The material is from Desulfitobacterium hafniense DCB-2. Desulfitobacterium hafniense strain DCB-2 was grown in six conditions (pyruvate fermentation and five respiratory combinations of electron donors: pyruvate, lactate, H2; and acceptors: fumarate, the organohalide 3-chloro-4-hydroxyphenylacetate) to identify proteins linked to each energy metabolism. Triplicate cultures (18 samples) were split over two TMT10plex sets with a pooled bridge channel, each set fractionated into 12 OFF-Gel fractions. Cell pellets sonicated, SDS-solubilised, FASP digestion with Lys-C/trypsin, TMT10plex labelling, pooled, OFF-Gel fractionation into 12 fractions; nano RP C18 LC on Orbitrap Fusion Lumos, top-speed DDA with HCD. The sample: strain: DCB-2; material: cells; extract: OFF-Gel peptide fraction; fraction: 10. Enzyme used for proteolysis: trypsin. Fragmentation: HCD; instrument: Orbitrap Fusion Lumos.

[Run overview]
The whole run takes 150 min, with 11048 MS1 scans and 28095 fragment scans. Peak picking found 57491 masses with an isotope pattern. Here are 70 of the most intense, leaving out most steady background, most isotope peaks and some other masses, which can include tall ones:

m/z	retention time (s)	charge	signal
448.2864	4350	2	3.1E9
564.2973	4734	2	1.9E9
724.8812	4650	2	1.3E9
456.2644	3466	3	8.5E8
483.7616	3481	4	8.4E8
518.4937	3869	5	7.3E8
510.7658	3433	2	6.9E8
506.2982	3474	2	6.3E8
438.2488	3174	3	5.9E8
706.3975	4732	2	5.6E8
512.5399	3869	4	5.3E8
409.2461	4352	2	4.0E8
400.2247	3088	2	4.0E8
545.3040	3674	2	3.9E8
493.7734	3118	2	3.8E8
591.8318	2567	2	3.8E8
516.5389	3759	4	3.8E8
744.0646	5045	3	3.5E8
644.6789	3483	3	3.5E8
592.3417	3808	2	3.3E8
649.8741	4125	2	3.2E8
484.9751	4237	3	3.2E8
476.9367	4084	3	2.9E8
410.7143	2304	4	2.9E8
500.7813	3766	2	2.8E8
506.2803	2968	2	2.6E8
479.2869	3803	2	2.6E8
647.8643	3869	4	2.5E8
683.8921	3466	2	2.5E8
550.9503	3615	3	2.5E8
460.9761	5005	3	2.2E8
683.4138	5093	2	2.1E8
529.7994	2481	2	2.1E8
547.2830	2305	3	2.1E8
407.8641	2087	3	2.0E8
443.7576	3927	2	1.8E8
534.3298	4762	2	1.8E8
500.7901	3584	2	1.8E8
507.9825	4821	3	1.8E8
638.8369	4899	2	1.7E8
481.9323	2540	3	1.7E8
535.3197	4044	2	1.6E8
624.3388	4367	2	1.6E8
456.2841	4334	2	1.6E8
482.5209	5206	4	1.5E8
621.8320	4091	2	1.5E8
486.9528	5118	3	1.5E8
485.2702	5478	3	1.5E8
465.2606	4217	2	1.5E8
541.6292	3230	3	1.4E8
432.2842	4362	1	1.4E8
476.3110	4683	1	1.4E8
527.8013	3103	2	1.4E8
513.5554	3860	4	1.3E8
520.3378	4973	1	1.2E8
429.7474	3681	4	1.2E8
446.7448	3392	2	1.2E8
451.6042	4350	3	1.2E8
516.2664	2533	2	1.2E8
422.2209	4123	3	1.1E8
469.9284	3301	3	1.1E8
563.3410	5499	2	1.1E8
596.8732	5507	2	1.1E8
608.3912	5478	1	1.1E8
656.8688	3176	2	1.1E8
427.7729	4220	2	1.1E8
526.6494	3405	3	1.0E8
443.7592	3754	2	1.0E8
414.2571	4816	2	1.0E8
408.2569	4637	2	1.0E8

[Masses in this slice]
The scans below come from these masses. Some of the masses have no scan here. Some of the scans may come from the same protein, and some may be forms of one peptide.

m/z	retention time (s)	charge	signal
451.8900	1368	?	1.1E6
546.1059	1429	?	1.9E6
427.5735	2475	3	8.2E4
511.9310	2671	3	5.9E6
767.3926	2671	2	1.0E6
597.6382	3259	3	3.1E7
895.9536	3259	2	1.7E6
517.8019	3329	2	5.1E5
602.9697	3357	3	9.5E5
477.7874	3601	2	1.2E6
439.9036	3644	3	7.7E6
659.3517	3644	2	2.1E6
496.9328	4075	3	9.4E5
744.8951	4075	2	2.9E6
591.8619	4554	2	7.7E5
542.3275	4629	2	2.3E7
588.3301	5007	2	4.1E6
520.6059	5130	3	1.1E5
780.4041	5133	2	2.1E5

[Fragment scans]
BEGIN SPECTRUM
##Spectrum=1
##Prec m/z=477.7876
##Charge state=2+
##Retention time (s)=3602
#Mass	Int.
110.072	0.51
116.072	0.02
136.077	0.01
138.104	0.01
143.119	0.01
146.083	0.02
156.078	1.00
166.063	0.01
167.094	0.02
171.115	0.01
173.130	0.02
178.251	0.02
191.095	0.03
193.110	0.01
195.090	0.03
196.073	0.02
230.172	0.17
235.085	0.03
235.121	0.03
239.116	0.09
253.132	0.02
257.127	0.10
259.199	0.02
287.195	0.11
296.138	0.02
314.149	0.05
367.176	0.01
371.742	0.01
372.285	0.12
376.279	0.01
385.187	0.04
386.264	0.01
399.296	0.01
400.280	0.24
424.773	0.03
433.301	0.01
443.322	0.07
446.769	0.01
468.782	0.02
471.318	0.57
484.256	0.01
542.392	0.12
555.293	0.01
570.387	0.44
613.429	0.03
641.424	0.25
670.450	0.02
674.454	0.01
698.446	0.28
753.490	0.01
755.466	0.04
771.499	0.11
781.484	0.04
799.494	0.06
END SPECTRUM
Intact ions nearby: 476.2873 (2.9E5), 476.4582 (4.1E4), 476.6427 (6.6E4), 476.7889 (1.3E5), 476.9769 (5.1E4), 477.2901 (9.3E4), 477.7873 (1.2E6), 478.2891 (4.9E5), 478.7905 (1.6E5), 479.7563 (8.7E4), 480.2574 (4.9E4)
Proposed peptide: [+229.1629]-GIAVAGTH [very strong, 99%]
Peak annotations: 110.072 (Imm-H) | 143.119 (internal AV-CO) | 156.078 (y1) | 171.115 (internal AV) | 230.172 (tag ion) | 239.116 (y2-H2O) | 257.127 (y2) | 259.199 (a1) | 287.195 (b1) | 296.138 (y3-H2O) | 314.149 (y3) | 367.176 (y4-H2O) | 372.285 (a2) | 385.187 (y4) | 400.280 (b2) | 443.322 (a3) | 468.782 (precursor-H2O^2) | 471.318 (b3) | 484.256 (y5) | 542.392 (a4) | 555.293 (y6) | 570.387 (b4) | 613.429 (a5) | 641.424 (b5) | 670.450 (a6) | 698.446 (b6) | 771.499 (a7) | 781.484 (b7-H2O) | 799.494 (b7)

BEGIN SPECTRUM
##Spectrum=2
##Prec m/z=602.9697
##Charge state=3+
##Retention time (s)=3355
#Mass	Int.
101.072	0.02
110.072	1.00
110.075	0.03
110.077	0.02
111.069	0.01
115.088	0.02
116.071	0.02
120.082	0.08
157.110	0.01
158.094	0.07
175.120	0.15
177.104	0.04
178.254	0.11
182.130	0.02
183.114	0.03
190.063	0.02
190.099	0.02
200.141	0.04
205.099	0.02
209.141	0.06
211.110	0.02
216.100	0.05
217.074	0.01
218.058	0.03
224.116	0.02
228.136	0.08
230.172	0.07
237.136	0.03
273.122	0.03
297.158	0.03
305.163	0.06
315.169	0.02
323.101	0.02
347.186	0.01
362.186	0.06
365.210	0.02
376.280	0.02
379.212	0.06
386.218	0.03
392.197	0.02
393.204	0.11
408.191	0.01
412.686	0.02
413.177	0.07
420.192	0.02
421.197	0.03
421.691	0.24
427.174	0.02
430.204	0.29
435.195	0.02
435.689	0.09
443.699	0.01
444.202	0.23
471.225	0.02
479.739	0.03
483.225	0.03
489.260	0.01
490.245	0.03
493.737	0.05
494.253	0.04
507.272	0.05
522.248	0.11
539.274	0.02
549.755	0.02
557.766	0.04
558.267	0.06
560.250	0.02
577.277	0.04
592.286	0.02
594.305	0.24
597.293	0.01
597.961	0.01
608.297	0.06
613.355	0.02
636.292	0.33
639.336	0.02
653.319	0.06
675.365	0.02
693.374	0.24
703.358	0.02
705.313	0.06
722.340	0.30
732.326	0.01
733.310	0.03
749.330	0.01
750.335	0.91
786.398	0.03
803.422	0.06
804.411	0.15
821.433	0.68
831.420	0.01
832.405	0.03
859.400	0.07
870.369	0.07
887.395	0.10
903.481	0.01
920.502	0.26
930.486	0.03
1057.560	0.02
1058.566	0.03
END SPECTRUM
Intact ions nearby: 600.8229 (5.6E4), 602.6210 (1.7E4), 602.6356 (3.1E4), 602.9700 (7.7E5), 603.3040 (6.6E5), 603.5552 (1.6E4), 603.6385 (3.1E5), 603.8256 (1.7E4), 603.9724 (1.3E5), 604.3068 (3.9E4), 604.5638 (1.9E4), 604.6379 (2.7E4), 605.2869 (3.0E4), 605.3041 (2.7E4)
Proposed peptide: [+229.1629]-M[+31.9898]ENNHVQVSQGFR [strong, 90%]
Peak annotations: 101.072 (Imm-Q) | 110.072 (Imm-H) | 120.082 (Imm-F) | 157.110 (y1-H2O) | 158.094 (y1-NH3) | 175.120 (y1) | 177.104 (internal GF-CO) | 200.141 (internal VQ-CO) | 205.099 (internal GF) | 209.141 (internal HV-CO) | 216.100 (internal SQ) | 228.136 (internal VQ) | 230.172 (tag ion) | 237.136 (internal HV) | 273.122 (internal SQG) | 297.158 (internal QVS-H2O) | 305.163 (y2-NH3) | 315.169 (internal QVS) | 362.186 (y3-NH3) | 365.210 (a1) | 379.212 (y3) | 393.204 (b1) | 420.192 (internal SQGF) | 435.195 (b5-H2O^2) | 435.689 (b5-NH3^2) | 444.202 (b5^2) | 489.260 (y4-H2O) | 490.245 (y4-NH3) | 493.737 (b6^2) | 494.253 (a2) | 507.272 (y4) | 522.248 (b2) | 557.766 (b7^2) | 558.267 (b7^2 M+1) | 577.277 (y5-NH3) | 594.305 (y5) | 597.293 (precursor-NH3^3) | 608.297 (a3) | 636.292 (b3) | 675.365 (y6-H2O) | 693.374 (y6) | 722.340 (a4) | 732.326 (b4-H2O) | 733.310 (b4-NH3) | 750.335 (b4) | 803.422 (y7-H2O) | 804.411 (y7-NH3) | 821.433 (y7) | 859.400 (a5) | 870.369 (b5-NH3) | 887.395 (b5) | 903.481 (y8-NH3) | 920.502 (y8) | 1057.560 (y9)

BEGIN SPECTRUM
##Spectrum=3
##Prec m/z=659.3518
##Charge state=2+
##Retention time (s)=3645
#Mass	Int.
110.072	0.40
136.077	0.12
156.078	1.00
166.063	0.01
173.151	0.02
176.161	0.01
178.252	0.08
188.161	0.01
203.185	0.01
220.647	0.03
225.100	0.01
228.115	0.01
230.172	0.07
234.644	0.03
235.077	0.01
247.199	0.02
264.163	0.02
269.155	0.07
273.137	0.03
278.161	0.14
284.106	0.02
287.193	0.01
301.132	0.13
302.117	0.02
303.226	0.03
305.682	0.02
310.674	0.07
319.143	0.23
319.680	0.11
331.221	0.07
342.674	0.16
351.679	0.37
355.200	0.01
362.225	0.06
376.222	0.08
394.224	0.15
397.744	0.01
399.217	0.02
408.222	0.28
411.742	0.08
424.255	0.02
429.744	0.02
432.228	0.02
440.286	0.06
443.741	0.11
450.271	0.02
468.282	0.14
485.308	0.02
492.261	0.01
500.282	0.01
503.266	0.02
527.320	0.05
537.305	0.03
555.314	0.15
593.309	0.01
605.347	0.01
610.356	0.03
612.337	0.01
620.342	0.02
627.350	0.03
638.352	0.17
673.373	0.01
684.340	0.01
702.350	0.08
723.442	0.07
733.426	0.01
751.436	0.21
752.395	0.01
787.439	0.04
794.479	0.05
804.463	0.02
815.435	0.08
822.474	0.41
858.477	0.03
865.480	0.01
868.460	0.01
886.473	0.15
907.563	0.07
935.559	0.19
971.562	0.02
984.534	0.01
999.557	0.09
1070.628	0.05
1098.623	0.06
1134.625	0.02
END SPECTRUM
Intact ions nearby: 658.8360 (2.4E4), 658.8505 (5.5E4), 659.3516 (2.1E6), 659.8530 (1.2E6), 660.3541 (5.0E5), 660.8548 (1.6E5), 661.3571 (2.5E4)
Proposed peptide: [+229.1629]-THSM[+15.9949]LALYH [very strong, 99%]
Peak annotations: 110.072 (Imm-H) | 136.077 (Imm-Y) | 156.078 (y1) | 225.100 (internal HS) | 230.172 (tag ion) | 235.077 (internal SM[+15.9949]) | 301.132 (y2-H2O) | 303.226 (a1) | 319.143 (y2) | 331.221 (b1) | 342.674 (b4-H2O^2) | 351.679 (b4^2) | 399.217 (b5-H2O^2) | 408.222 (b5^2) | 432.228 (y3) | 440.286 (a2) | 443.741 (b6^2) | 450.271 (b2-H2O) | 468.282 (b2) | 500.282 (b7^2) | 503.266 (y4) | 527.320 (a3) | 537.305 (b3-H2O) | 555.314 (b3) | 627.350 (precursor-CH4SO^2) | 638.352 (b4-CH4SO) | 684.340 (b4-H2O) | 702.350 (b4) | 751.436 (b5-CH4SO) | 787.439 (a5) | 815.435 (b5) | 822.474 (b6-CH4SO) | 858.477 (a6) | 868.460 (b6-H2O) | 886.473 (b6) | 935.559 (b7-CH4SO) | 971.562 (a7) | 999.557 (b7) | 1098.623 (b8-CH4SO)

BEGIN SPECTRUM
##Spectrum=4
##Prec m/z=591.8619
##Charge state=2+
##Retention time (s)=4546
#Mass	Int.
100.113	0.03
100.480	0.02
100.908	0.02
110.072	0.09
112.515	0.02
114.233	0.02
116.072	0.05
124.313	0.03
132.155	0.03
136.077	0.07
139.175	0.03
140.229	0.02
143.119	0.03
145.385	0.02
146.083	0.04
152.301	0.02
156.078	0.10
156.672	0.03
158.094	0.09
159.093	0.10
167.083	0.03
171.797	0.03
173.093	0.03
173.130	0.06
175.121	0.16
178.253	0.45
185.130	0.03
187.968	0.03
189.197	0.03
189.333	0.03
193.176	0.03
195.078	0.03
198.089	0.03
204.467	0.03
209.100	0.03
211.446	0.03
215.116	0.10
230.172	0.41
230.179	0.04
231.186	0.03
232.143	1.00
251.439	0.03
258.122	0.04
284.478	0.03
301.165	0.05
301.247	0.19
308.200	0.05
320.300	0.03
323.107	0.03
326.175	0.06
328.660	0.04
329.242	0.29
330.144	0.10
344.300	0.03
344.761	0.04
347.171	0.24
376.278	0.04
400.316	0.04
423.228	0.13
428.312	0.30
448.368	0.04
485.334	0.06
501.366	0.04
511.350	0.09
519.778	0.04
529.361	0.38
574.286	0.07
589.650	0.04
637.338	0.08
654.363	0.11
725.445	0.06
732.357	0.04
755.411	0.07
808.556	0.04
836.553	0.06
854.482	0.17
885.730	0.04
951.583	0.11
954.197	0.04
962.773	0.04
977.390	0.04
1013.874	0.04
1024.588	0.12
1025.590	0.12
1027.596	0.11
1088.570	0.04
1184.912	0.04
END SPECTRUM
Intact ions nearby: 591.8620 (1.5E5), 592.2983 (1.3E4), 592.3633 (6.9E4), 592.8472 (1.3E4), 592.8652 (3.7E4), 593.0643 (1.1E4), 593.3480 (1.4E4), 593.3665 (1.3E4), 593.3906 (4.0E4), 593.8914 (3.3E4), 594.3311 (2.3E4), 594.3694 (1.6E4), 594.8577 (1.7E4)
Proposed peptide: [+229.1629]-VVTPPLN[+0.9840]GR [very strong, 99%]
Peak annotations: 158.094 (y1-NH3) | 175.121 (y1) | 215.116 (y2-NH3) | 230.172 (tag ion) | 232.143 (y2) | 301.247 (a1) | 308.200 (internal PPL) | 326.175 (internal PLN[+0.9840]) | 329.242 (b1) | 330.144 (y3-NH3) | 347.171 (y3) | 400.316 (a2) | 423.228 (internal PPLN[+0.9840]) | 428.312 (b2) | 501.366 (a3) | 511.350 (b3-H2O) | 529.361 (b3) | 637.338 (y6-NH3) | 654.363 (y6) | 755.411 (y7) | 808.556 (a6) | 836.553 (b6) | 854.482 (y8) | 951.583 (b7)

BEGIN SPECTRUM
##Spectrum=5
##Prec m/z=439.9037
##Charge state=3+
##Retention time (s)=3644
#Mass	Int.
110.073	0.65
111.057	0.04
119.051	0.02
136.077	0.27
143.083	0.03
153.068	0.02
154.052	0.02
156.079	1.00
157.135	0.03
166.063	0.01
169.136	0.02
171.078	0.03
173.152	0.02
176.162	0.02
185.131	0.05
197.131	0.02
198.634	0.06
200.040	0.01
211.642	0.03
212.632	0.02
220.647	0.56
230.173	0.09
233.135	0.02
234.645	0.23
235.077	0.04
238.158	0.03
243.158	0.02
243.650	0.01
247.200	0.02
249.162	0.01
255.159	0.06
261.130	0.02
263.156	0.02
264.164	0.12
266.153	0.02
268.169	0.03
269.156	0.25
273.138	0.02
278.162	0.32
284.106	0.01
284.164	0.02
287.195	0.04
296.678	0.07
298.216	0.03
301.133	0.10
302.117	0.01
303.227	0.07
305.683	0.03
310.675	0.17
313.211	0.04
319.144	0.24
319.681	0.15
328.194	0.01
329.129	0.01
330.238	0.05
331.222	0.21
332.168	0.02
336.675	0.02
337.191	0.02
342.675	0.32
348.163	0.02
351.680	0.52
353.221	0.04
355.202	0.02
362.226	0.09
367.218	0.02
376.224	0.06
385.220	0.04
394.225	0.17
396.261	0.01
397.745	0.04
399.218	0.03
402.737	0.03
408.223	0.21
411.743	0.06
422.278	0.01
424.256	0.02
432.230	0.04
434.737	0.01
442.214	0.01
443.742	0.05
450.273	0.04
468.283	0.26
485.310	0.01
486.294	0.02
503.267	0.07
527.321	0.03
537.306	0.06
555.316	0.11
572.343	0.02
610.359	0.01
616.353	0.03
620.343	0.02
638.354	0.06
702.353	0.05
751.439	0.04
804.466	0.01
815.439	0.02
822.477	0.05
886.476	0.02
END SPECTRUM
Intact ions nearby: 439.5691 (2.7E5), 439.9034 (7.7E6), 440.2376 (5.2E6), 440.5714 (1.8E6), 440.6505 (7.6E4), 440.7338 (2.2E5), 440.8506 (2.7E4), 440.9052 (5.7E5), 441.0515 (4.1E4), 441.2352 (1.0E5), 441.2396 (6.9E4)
The same neutral mass as scan 3, at another charge and at about the same time. Recurring here: scan 3's b5, b5^2, b6, b6^2, y1, y2, y3 and y4.
Proposed peptide: [+229.1629]-THSM[+15.9949]LALYH [very strong, 99%]
Peak annotations: 110.073 (Imm-H) | 136.077 (Imm-Y) | 156.079 (y1) | 157.135 (internal LA-CO) | 185.131 (internal LA) | 230.173 (tag ion) | 233.135 (internal M[+15.9949]L-CO) | 234.645 (b2^2) | 235.077 (internal SM[+15.9949]) | 261.130 (internal M[+15.9949]L) | 269.156 (b3-H2O^2) | 278.162 (b3^2) | 298.216 (internal LAL) | 301.133 (y2-H2O) | 303.227 (a1) | 319.144 (y2) | 331.222 (b1) | 332.168 (internal M[+15.9949]LA) | 342.675 (b4-H2O^2) | 348.163 (internal SM[+15.9949]L) | 351.680 (b4^2) | 399.218 (b5-H2O^2) | 408.223 (b5^2) | 432.230 (y3) | 434.737 (b6-H2O^2) | 443.742 (b6^2) | 450.273 (b2-H2O) | 468.283 (b2) | 503.267 (y4) | 527.321 (a3) | 537.306 (b3-H2O) | 555.316 (b3) | 616.353 (y5) | 638.354 (b4-CH4SO) | 702.353 (b4) | 751.439 (b5-CH4SO) | 815.439 (b5) | 822.477 (b6-CH4SO) | 886.476 (b6)

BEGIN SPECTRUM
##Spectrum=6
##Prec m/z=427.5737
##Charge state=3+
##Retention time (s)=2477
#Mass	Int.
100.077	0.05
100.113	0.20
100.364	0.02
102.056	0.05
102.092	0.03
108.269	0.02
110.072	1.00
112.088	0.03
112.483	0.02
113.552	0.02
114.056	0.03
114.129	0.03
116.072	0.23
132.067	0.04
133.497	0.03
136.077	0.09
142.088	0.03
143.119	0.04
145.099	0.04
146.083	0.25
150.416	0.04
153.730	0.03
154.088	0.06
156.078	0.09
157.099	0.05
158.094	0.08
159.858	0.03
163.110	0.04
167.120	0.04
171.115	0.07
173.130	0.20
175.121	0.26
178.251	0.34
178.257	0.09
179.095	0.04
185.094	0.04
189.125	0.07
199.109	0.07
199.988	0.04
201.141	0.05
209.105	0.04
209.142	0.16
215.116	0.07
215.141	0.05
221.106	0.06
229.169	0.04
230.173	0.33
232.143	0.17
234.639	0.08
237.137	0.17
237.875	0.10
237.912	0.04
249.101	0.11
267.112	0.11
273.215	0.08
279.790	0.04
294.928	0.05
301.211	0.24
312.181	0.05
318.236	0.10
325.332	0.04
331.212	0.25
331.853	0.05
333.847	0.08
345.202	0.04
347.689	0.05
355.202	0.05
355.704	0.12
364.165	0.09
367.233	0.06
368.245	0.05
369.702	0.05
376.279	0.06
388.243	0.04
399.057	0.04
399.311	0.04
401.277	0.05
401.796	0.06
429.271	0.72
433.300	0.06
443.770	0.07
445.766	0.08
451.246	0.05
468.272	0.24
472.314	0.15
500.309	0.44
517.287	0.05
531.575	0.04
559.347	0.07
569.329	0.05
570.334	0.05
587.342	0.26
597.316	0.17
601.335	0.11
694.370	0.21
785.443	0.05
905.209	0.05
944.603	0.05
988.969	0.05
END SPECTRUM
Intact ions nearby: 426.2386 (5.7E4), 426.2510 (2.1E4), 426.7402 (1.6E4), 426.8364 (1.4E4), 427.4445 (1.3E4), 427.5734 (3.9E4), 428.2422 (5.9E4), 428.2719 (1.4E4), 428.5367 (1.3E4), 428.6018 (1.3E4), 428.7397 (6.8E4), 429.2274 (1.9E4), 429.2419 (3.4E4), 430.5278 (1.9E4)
Proposed peptide: [+229.1629]-AQASPEHVGR [very strong, 99%]
Peak annotations: 102.056 (Imm-E) | 110.072 (Imm-H) | 112.088 (Imm-R-NH3) | 157.099 (internal VG) | 158.094 (y1-NH3) | 175.121 (y1) | 185.094 (internal SP) | 209.142 (internal HV-CO) | 215.116 (y2-NH3) | 230.173 (tag ion) | 232.143 (y2) | 234.639 (y4^2) | 237.137 (internal HV) | 249.101 (internal EH-H2O) | 267.112 (internal EH) | 273.215 (a1) | 301.211 (b1) | 331.212 (y3) | 347.689 (y6^2) | 364.165 (internal PEH) | 401.277 (a2) | 429.271 (b2) | 451.246 (y4-NH3) | 468.272 (y4) | 472.314 (a3) | 500.309 (b3) | 559.347 (a4) | 569.329 (b4-H2O) | 587.342 (b4) | 597.316 (y5) | 694.370 (y6)

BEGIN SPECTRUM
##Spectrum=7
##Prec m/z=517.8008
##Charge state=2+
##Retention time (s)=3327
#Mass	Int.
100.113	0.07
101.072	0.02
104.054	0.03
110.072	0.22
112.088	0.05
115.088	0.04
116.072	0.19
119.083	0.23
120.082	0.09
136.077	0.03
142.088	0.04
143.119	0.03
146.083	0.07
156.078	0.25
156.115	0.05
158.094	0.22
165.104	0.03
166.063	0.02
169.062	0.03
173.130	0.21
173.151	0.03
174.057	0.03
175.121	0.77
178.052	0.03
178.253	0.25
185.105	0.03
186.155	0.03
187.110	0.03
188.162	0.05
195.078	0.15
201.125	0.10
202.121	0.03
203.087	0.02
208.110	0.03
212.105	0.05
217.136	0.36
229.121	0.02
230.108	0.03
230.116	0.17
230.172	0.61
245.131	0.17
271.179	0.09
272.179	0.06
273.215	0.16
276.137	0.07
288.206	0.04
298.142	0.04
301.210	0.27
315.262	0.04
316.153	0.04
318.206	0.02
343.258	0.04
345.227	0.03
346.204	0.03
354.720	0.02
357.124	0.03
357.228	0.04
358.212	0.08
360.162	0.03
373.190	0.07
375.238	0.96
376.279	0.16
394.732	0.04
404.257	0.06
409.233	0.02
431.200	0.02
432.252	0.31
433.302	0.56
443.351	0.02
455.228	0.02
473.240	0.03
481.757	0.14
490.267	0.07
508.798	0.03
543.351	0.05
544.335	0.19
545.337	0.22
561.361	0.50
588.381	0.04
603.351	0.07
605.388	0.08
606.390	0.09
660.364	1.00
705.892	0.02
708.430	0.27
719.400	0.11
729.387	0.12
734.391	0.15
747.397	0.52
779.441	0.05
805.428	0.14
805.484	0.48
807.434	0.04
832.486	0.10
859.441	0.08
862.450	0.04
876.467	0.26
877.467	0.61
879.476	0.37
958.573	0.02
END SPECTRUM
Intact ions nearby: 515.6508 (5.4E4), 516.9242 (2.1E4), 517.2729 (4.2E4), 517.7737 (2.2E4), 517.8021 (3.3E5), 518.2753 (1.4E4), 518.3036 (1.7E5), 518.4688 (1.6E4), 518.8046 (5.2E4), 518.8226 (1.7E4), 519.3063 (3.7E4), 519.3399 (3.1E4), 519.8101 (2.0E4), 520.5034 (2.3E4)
Proposed peptide: [+229.1629]-AMLDSLR [very strong, 99%]
Peak annotations: 104.054 (Imm-M) | 112.088 (Imm-R-NH3) | 158.094 (y1-NH3) | 175.121 (y1) | 230.172 (tag ion) | 271.179 (y2-NH3) | 273.215 (a1) | 288.206 (y2) | 298.142 (internal LDS-H2O) | 301.210 (b1) | 316.153 (internal LDS) | 357.228 (y3-H2O) | 358.212 (y3-NH3) | 360.162 (internal MLD) | 375.238 (y3) | 404.257 (a2) | 432.252 (b2) | 473.240 (y4-NH3) | 490.267 (y4) | 508.798 (precursor-H2O^2) | 545.337 (b3) | 603.351 (y5) | 660.364 (b4) | 719.400 (a5) | 729.387 (b5-H2O) | 734.391 (y6) | 747.397 (b5)

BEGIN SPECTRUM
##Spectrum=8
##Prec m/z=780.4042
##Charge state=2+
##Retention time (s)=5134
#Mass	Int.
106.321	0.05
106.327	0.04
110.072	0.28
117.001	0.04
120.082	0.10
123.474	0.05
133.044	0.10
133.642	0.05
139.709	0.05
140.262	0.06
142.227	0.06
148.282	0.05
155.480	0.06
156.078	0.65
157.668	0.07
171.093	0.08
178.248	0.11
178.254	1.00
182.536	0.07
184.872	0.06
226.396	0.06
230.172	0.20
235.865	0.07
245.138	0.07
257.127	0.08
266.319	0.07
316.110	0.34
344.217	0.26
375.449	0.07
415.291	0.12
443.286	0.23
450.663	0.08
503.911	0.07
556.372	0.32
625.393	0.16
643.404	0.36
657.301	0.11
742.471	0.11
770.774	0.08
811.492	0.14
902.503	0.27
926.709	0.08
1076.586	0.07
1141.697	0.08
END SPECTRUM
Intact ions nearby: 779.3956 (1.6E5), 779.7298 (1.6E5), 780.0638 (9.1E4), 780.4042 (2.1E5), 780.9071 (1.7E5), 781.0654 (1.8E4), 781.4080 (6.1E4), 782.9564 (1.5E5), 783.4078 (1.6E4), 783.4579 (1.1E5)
Proposed peptide: [+229.1629]-NVISVC[+57.0215]LGTAC[+57.0215]H [very strong, 99%]
Peak annotations: 110.072 (Imm-H) | 133.044 (Imm-C(cam)) | 156.078 (y1) | 230.172 (tag ion) | 316.110 (y2) | 344.217 (b1) | 415.291 (a2) | 443.286 (b2) | 556.372 (b3) | 625.393 (b4-H2O) | 643.404 (b4) | 742.471 (b5) | 902.503 (b6)

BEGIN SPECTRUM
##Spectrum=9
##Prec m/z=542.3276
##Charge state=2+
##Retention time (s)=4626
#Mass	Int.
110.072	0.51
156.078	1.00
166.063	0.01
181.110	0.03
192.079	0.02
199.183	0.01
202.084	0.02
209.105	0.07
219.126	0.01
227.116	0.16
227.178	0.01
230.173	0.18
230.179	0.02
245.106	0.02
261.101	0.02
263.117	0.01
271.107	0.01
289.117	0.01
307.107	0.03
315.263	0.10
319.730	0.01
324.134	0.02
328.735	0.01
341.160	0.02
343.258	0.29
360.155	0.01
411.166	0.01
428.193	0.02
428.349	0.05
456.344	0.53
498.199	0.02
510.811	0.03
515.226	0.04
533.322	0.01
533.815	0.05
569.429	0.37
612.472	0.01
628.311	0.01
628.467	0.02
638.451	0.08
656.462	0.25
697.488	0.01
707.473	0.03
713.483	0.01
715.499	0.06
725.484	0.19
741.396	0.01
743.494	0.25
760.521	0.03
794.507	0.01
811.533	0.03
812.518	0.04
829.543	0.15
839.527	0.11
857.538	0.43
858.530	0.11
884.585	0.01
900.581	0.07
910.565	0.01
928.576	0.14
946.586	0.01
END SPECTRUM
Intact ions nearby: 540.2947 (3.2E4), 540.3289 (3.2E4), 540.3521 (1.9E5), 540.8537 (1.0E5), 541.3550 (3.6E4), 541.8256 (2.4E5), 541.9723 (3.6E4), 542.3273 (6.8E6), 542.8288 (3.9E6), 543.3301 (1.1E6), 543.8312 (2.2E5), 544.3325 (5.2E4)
Proposed peptide: [+229.1629]-LLISSNAH [very strong, 99%]
Peak annotations: 110.072 (Imm-H) | 156.078 (y1) | 199.183 (internal LI-CO) | 202.084 (internal SN) | 209.105 (y2-H2O) | 227.116 (y2) | 227.178 (internal LI) | 230.173 (tag ion) | 271.107 (internal SSN-H2O) | 289.117 (internal SSN) | 315.263 (a1) | 324.134 (y3-NH3) | 341.160 (y3) | 343.258 (b1) | 360.155 (internal SSNA) | 411.166 (y4-NH3) | 428.193 (y4) | 428.349 (a2) | 456.344 (b2) | 498.199 (y5-NH3) | 515.226 (y5) | 533.322 (precursor-H2O^2) | 533.815 (precursor-NH3^2) | 569.429 (b3) | 628.311 (y6) | 628.467 (a4) | 638.451 (b4-H2O) | 656.462 (b4) | 715.499 (a5) | 725.484 (b5-H2O) | 741.396 (y7) | 743.494 (b5) | 829.543 (a6) | 839.527 (b6-H2O) | 857.538 (b6) | 900.581 (a7) | 910.565 (b7-H2O) | 928.576 (b7)

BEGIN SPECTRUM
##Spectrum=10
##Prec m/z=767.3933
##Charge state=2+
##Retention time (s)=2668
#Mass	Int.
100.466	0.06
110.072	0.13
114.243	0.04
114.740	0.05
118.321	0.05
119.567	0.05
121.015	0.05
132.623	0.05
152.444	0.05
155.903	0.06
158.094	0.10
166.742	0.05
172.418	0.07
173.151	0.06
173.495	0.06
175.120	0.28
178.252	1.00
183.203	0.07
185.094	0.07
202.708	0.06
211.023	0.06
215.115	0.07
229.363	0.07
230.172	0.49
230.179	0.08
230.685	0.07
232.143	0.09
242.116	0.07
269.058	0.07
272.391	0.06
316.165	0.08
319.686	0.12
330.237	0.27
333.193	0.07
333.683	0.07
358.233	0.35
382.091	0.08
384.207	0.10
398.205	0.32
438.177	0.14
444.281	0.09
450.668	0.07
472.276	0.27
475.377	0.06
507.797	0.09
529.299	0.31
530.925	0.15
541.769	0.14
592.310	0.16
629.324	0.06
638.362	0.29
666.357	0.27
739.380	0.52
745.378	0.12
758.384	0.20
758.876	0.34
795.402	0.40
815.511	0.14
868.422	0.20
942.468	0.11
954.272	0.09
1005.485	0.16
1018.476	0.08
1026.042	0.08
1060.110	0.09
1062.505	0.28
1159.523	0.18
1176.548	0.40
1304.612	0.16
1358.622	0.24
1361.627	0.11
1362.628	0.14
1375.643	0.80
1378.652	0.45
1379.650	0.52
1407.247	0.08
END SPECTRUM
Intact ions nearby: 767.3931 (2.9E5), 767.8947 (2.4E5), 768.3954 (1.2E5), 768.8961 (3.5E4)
Proposed peptide: [+229.1629]-QNGHEFGTTTGR [very strong, 99%]
Peak annotations: 110.072 (Imm-H) | 158.094 (y1-NH3) | 175.120 (y1) | 215.115 (y2-NH3) | 230.172 (tag ion) | 232.143 (y2) | 316.165 (y3-NH3) | 330.237 (a1) | 333.193 (y3) | 358.233 (b1) | 438.177 (internal NGHE) | 444.281 (a2) | 472.276 (b2) | 529.299 (b3) | 541.769 (b8-H2O^2) | 592.310 (y6) | 638.362 (a4) | 666.357 (b4) | 739.380 (y7) | 758.384 (precursor-H2O^2) | 758.876 (precursor-NH3^2) | 795.402 (b5) | 868.422 (y8) | 942.468 (b6) | 1005.485 (y9) | 1062.505 (y10) | 1159.523 (y11-NH3) | 1176.548 (y11)

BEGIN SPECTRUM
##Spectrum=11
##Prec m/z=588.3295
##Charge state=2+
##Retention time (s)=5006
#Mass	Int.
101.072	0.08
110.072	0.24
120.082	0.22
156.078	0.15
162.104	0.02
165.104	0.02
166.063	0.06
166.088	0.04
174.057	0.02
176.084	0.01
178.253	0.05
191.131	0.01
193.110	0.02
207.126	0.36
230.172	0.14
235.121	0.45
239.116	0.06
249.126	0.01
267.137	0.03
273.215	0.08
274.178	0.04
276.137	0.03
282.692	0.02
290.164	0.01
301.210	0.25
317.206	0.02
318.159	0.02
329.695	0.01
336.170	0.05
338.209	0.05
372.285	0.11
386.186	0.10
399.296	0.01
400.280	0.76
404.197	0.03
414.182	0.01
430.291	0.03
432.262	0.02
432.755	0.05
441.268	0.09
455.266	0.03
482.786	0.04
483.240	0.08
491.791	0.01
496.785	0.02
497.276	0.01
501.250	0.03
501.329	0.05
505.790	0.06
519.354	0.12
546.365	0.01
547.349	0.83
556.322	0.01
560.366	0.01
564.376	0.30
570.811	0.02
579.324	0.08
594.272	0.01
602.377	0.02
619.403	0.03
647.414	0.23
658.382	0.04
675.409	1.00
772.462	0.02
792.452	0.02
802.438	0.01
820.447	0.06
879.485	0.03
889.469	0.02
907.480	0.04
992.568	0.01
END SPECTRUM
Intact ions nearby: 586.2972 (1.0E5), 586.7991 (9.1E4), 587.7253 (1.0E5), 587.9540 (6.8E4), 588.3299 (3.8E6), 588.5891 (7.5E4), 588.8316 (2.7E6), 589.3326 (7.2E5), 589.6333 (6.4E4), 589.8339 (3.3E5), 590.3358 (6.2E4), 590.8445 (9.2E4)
Proposed peptide: [+229.1629]-AVFQPHTF [very strong, 99%]
Peak annotations: 101.072 (Imm-Q) | 110.072 (Imm-H) | 120.082 (Imm-F) | 166.088 (y1) | 207.126 (internal PH-CO) | 230.172 (tag ion) | 235.121 (internal PH) | 239.116 (internal HT) | 249.126 (y2-H2O) | 267.137 (y2) | 273.215 (a1) | 276.137 (internal FQ) | 301.210 (b1) | 318.159 (internal PHT-H2O) | 336.170 (internal PHT) | 372.285 (a2) | 386.186 (y3-H2O) | 400.280 (b2) | 404.197 (y3) | 455.266 (b6^2) | 483.240 (y4-H2O) | 496.785 (b7-H2O^2) | 497.276 (b7-NH3^2) | 501.250 (y4) | 505.790 (b7^2) | 519.354 (a3) | 547.349 (b3) | 579.324 (precursor-H2O^2) | 647.414 (a4) | 658.382 (b4-NH3) | 675.409 (b4) | 772.462 (b5) | 992.568 (b7-H2O)

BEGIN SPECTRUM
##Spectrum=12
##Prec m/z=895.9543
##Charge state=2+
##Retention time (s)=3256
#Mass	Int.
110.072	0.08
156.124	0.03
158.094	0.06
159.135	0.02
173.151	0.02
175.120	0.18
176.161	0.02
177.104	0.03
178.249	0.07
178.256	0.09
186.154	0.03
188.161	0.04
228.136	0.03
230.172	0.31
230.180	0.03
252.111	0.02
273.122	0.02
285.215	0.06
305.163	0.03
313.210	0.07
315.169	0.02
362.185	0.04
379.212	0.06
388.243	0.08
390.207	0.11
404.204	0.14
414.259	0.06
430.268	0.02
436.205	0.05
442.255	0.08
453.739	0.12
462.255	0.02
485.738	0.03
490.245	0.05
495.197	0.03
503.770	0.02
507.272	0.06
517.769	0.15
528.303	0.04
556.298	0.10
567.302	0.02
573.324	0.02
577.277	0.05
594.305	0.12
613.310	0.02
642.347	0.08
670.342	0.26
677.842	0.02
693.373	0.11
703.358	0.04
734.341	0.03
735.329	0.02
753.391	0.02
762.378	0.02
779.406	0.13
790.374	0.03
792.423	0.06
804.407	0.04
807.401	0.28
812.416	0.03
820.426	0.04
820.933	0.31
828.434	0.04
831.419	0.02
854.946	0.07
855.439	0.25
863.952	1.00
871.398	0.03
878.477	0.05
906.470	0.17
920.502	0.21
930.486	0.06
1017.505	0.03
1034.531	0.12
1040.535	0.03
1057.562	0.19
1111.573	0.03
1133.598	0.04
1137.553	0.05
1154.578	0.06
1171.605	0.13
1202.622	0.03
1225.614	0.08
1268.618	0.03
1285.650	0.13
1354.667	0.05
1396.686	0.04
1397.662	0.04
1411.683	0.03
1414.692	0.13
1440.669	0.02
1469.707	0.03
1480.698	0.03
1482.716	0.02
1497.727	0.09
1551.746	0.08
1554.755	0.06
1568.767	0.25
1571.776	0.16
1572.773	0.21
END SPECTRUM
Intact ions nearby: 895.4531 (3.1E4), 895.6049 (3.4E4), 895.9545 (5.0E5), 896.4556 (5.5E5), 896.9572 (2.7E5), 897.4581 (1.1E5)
Compared with scan 2, this peptide measures about 15.99 Da lighter. Shared peaks include scan 2's y1, y3, y4, y5, y6, y8 and y9. Shifted by that mass, divided by the ion's charge: that scan's b4 to 734.341, b5 to 871.398, b6^2 to 485.738.
Proposed peptide: [+229.1629]-M[+15.9949]ENNHVQVSQGFR [very strong, 99%]
Peak annotations: 110.072 (Imm-H) | 158.094 (y1-NH3) | 175.120 (y1) | 230.172 (tag ion) | 273.122 (internal SQG) | 305.163 (y2-NH3) | 315.169 (internal QVS) | 362.185 (y3-NH3) | 379.212 (y3) | 442.255 (b2-CH4SO) | 485.738 (b6^2) | 490.245 (y4-NH3) | 495.197 (internal ENNH) | 507.272 (y4) | 556.298 (b3-CH4SO) | 577.277 (y5-NH3) | 594.305 (y5) | 670.342 (b4-CH4SO) | 693.373 (y6) | 734.341 (b4) | 804.407 (y7-NH3) | 807.401 (b5-CH4SO) | 863.952 (precursor-CH4SO^2) | 871.398 (b5) | 906.470 (b6-CH4SO) | 920.502 (y8) | 1034.531 (b7-CH4SO) | 1040.535 (y9-NH3) | 1057.562 (y9) | 1133.598 (b8-CH4SO) | 1154.578 (y10-NH3) | 1171.605 (y10) | 1268.618 (y11-NH3) | 1285.650 (y11) | 1396.686 (y12-H2O) | 1397.662 (y12-NH3) | 1414.692 (y12) | 1469.707 (b11)

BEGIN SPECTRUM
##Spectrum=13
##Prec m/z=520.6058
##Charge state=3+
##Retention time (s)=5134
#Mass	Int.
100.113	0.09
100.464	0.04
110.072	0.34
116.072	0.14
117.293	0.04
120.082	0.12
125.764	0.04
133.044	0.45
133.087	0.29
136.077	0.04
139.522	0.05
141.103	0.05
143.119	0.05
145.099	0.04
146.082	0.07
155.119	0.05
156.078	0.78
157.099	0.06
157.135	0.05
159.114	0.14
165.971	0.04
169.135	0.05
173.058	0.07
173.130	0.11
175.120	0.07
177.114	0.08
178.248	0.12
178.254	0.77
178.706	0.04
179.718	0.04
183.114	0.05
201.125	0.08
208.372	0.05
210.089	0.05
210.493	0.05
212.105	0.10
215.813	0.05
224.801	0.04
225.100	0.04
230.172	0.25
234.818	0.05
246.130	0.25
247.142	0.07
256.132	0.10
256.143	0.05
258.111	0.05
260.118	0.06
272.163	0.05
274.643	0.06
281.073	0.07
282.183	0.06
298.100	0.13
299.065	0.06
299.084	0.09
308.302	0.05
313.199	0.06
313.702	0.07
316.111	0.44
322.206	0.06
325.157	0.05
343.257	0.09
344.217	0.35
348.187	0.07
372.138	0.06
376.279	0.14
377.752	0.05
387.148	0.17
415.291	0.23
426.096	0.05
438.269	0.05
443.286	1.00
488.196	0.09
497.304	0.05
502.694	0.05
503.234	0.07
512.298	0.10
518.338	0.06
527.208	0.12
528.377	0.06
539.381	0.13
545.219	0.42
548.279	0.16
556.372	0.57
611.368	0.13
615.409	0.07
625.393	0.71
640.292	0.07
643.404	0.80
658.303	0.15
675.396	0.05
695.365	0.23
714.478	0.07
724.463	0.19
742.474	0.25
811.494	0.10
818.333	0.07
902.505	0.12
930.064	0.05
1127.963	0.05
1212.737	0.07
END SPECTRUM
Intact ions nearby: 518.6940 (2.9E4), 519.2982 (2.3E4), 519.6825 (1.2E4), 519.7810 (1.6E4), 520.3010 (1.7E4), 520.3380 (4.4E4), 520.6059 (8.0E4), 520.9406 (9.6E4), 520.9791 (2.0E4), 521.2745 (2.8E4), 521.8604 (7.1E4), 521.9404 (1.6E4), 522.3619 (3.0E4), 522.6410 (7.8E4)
The same neutral mass as scan 8, in a different charge state and at about the same time. Shared peaks include scan 8's b1, b2, b3, b4, b5, b6, y1 and y2.
Proposed peptide: [+229.1629]-NVISVC[+57.0215]LGTAC[+57.0215]H [very strong, 99%]
Peak annotations: 110.072 (Imm-H) | 133.044 (Imm-C(cam)) | 156.078 (y1) | 173.130 (internal IS-CO) | 183.114 (internal IS-H2O) | 201.125 (internal IS) | 230.172 (tag ion) | 272.163 (internal LGT) | 298.100 (y2-H2O) | 316.111 (y2) | 344.217 (b1) | 387.148 (y3) | 415.291 (a2) | 443.286 (b2) | 488.196 (y4) | 527.208 (y5-H2O) | 528.377 (a3) | 545.219 (y5) | 556.372 (b3) | 615.409 (a4) | 625.393 (b4-H2O) | 640.292 (y6-H2O) | 643.404 (b4) | 658.303 (y6) | 714.478 (a5) | 724.463 (b5-H2O) | 742.474 (b5) | 818.333 (y7) | 902.505 (b6)

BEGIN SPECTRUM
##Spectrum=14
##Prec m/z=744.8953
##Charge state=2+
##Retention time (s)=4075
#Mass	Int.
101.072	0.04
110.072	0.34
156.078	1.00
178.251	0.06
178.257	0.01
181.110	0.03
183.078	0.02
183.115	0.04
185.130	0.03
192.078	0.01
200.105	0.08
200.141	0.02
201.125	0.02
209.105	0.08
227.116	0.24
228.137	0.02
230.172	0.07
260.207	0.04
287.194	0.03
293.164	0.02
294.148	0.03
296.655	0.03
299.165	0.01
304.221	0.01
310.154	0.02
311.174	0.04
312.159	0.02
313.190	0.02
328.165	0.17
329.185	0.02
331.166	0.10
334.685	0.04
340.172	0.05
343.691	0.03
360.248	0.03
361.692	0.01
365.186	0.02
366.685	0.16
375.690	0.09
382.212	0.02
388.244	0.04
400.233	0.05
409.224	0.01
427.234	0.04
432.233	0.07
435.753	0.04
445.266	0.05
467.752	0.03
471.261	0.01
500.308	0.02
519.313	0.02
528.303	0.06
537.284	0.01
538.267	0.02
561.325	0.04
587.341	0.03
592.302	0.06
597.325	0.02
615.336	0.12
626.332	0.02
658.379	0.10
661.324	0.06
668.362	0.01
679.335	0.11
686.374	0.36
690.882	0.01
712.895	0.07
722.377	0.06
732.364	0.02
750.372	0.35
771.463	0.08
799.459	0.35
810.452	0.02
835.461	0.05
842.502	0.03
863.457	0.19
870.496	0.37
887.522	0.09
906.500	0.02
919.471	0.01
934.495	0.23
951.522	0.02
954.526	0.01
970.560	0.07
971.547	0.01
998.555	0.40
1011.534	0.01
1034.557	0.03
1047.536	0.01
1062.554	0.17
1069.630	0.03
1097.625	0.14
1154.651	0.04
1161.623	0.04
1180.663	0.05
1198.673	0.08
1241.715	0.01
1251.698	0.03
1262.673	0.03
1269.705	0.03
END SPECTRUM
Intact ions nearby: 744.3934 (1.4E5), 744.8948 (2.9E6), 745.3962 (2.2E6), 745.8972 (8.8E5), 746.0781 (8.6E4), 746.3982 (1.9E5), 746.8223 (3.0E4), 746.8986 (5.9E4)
Proposed peptide: [+229.1629]-GTGM[+15.9949]SALAQVTAH [very strong, 99%]
Peak annotations: 101.072 (Imm-Q) | 110.072 (Imm-H) | 156.078 (y1) | 183.115 (internal VT-H2O) | 185.130 (internal AL) | 200.105 (internal AQ) | 200.141 (internal QV-CO) | 201.125 (internal VT) | 209.105 (y2-H2O) | 227.116 (y2) | 228.137 (internal QV) | 230.172 (tag ion) | 287.194 (b1) | 310.154 (y3-H2O) | 311.174 (internal QVT-H2O) | 313.190 (internal LAQ) | 328.165 (y3) | 329.185 (internal QVT) | 360.248 (a2) | 388.244 (b2) | 409.224 (y4-H2O) | 427.234 (y4) | 445.266 (b3) | 528.303 (b4-CH4SO) | 537.284 (y5-H2O) | 538.267 (y5-NH3) | 592.302 (b4) | 615.336 (b5-CH4SO) | 626.332 (y6) | 661.324 (b5-H2O) | 679.335 (b5) | 686.374 (b6-CH4SO) | 712.895 (precursor-CH4SO^2) | 722.377 (a6) | 732.364 (b6-H2O) | 750.372 (b6) | 799.459 (b7-CH4SO) | 810.452 (y8) | 835.461 (a7) | 863.457 (b7) | 870.496 (b8-CH4SO) | 906.500 (a8) | 934.495 (b8) | 998.555 (b9-CH4SO) | 1034.557 (a9) | 1062.554 (b9) | 1097.625 (b10-CH4SO) | 1161.623 (b10) | 1198.673 (b11-CH4SO) | 1262.673 (b11) | 1269.705 (b12-CH4SO)

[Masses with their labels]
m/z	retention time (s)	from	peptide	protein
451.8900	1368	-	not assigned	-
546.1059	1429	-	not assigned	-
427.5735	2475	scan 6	[+229.1629]-AQASPEHVGR	trpF
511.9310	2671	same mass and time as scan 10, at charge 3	[+229.1629]-QNGHEFGTTTGR	purA
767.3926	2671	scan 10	[+229.1629]-QNGHEFGTTTGR	purA
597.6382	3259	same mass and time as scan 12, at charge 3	[+229.1629]-M[+15.9949]ENNHVQVSQGFR	Swt1-like HEPN domain-containing protein (B8FV58)
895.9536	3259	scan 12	[+229.1629]-M[+15.9949]ENNHVQVSQGFR	Swt1-like HEPN domain-containing protein (B8FV58)
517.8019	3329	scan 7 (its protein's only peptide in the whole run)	[+229.1629]-AMLDSLR	Preprotein translocase, YajC subunit (B8FQV1) (rests on one peptide)
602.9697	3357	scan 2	[+229.1629]-M[+31.9898]ENNHVQVSQGFR	Swt1-like HEPN domain-containing protein (B8FV58)
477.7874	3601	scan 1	[+229.1629]-GIAVAGTH	murC
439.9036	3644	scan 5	[+229.1629]-THSM[+15.9949]LALYH	Swt1-like HEPN domain-containing protein (B8FV58)
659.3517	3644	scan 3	[+229.1629]-THSM[+15.9949]LALYH	Swt1-like HEPN domain-containing protein (B8FV58)
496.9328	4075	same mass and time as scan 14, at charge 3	[+229.1629]-GTGM[+15.9949]SALAQVTAH	murC
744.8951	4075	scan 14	[+229.1629]-GTGM[+15.9949]SALAQVTAH	murC
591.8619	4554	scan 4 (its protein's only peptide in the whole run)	[+229.1629]-VVTPPLN[+0.9840]GR	D-amino-acid transaminase (B8FVN2) (rests on one peptide)
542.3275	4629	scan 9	[+229.1629]-LLISSNAH	purA
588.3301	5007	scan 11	[+229.1629]-AVFQPHTF	murC
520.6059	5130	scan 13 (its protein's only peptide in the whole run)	[+229.1629]-NVISVC[+57.0215]LGTAC[+57.0215]H	NADH dehydrogenase (Ubiquinone) 24 kDa subunit (B8G2D4) (rests on one peptide)
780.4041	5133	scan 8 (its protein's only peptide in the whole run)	[+229.1629]-NVISVC[+57.0215]LGTAC[+57.0215]H	NADH dehydrogenase (Ubiquinone) 24 kDa subunit (B8G2D4) (rests on one peptide)

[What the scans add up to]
- Scans 1, 11 and 14: 3 peptides of UDP-N-acetylmuramate--L-alanine ligase (murC, Q24ZG1). These scans cover residues 12-24, 105-112 and 349-356 of its 449 residues.
- Scans 2, 3, 5 and 12: 2 peptides of Swt1-like HEPN domain-containing protein (Dhaf_0639, B8FV58). These scans cover residues 1-13 and 269-277 of its 1137 residues.
- Scans 9 and 10: 2 peptides of Adenylosuccinate synthetase (purA, B8G0I5). These scans cover residues 96-103 and 291-302 of its 427 residues.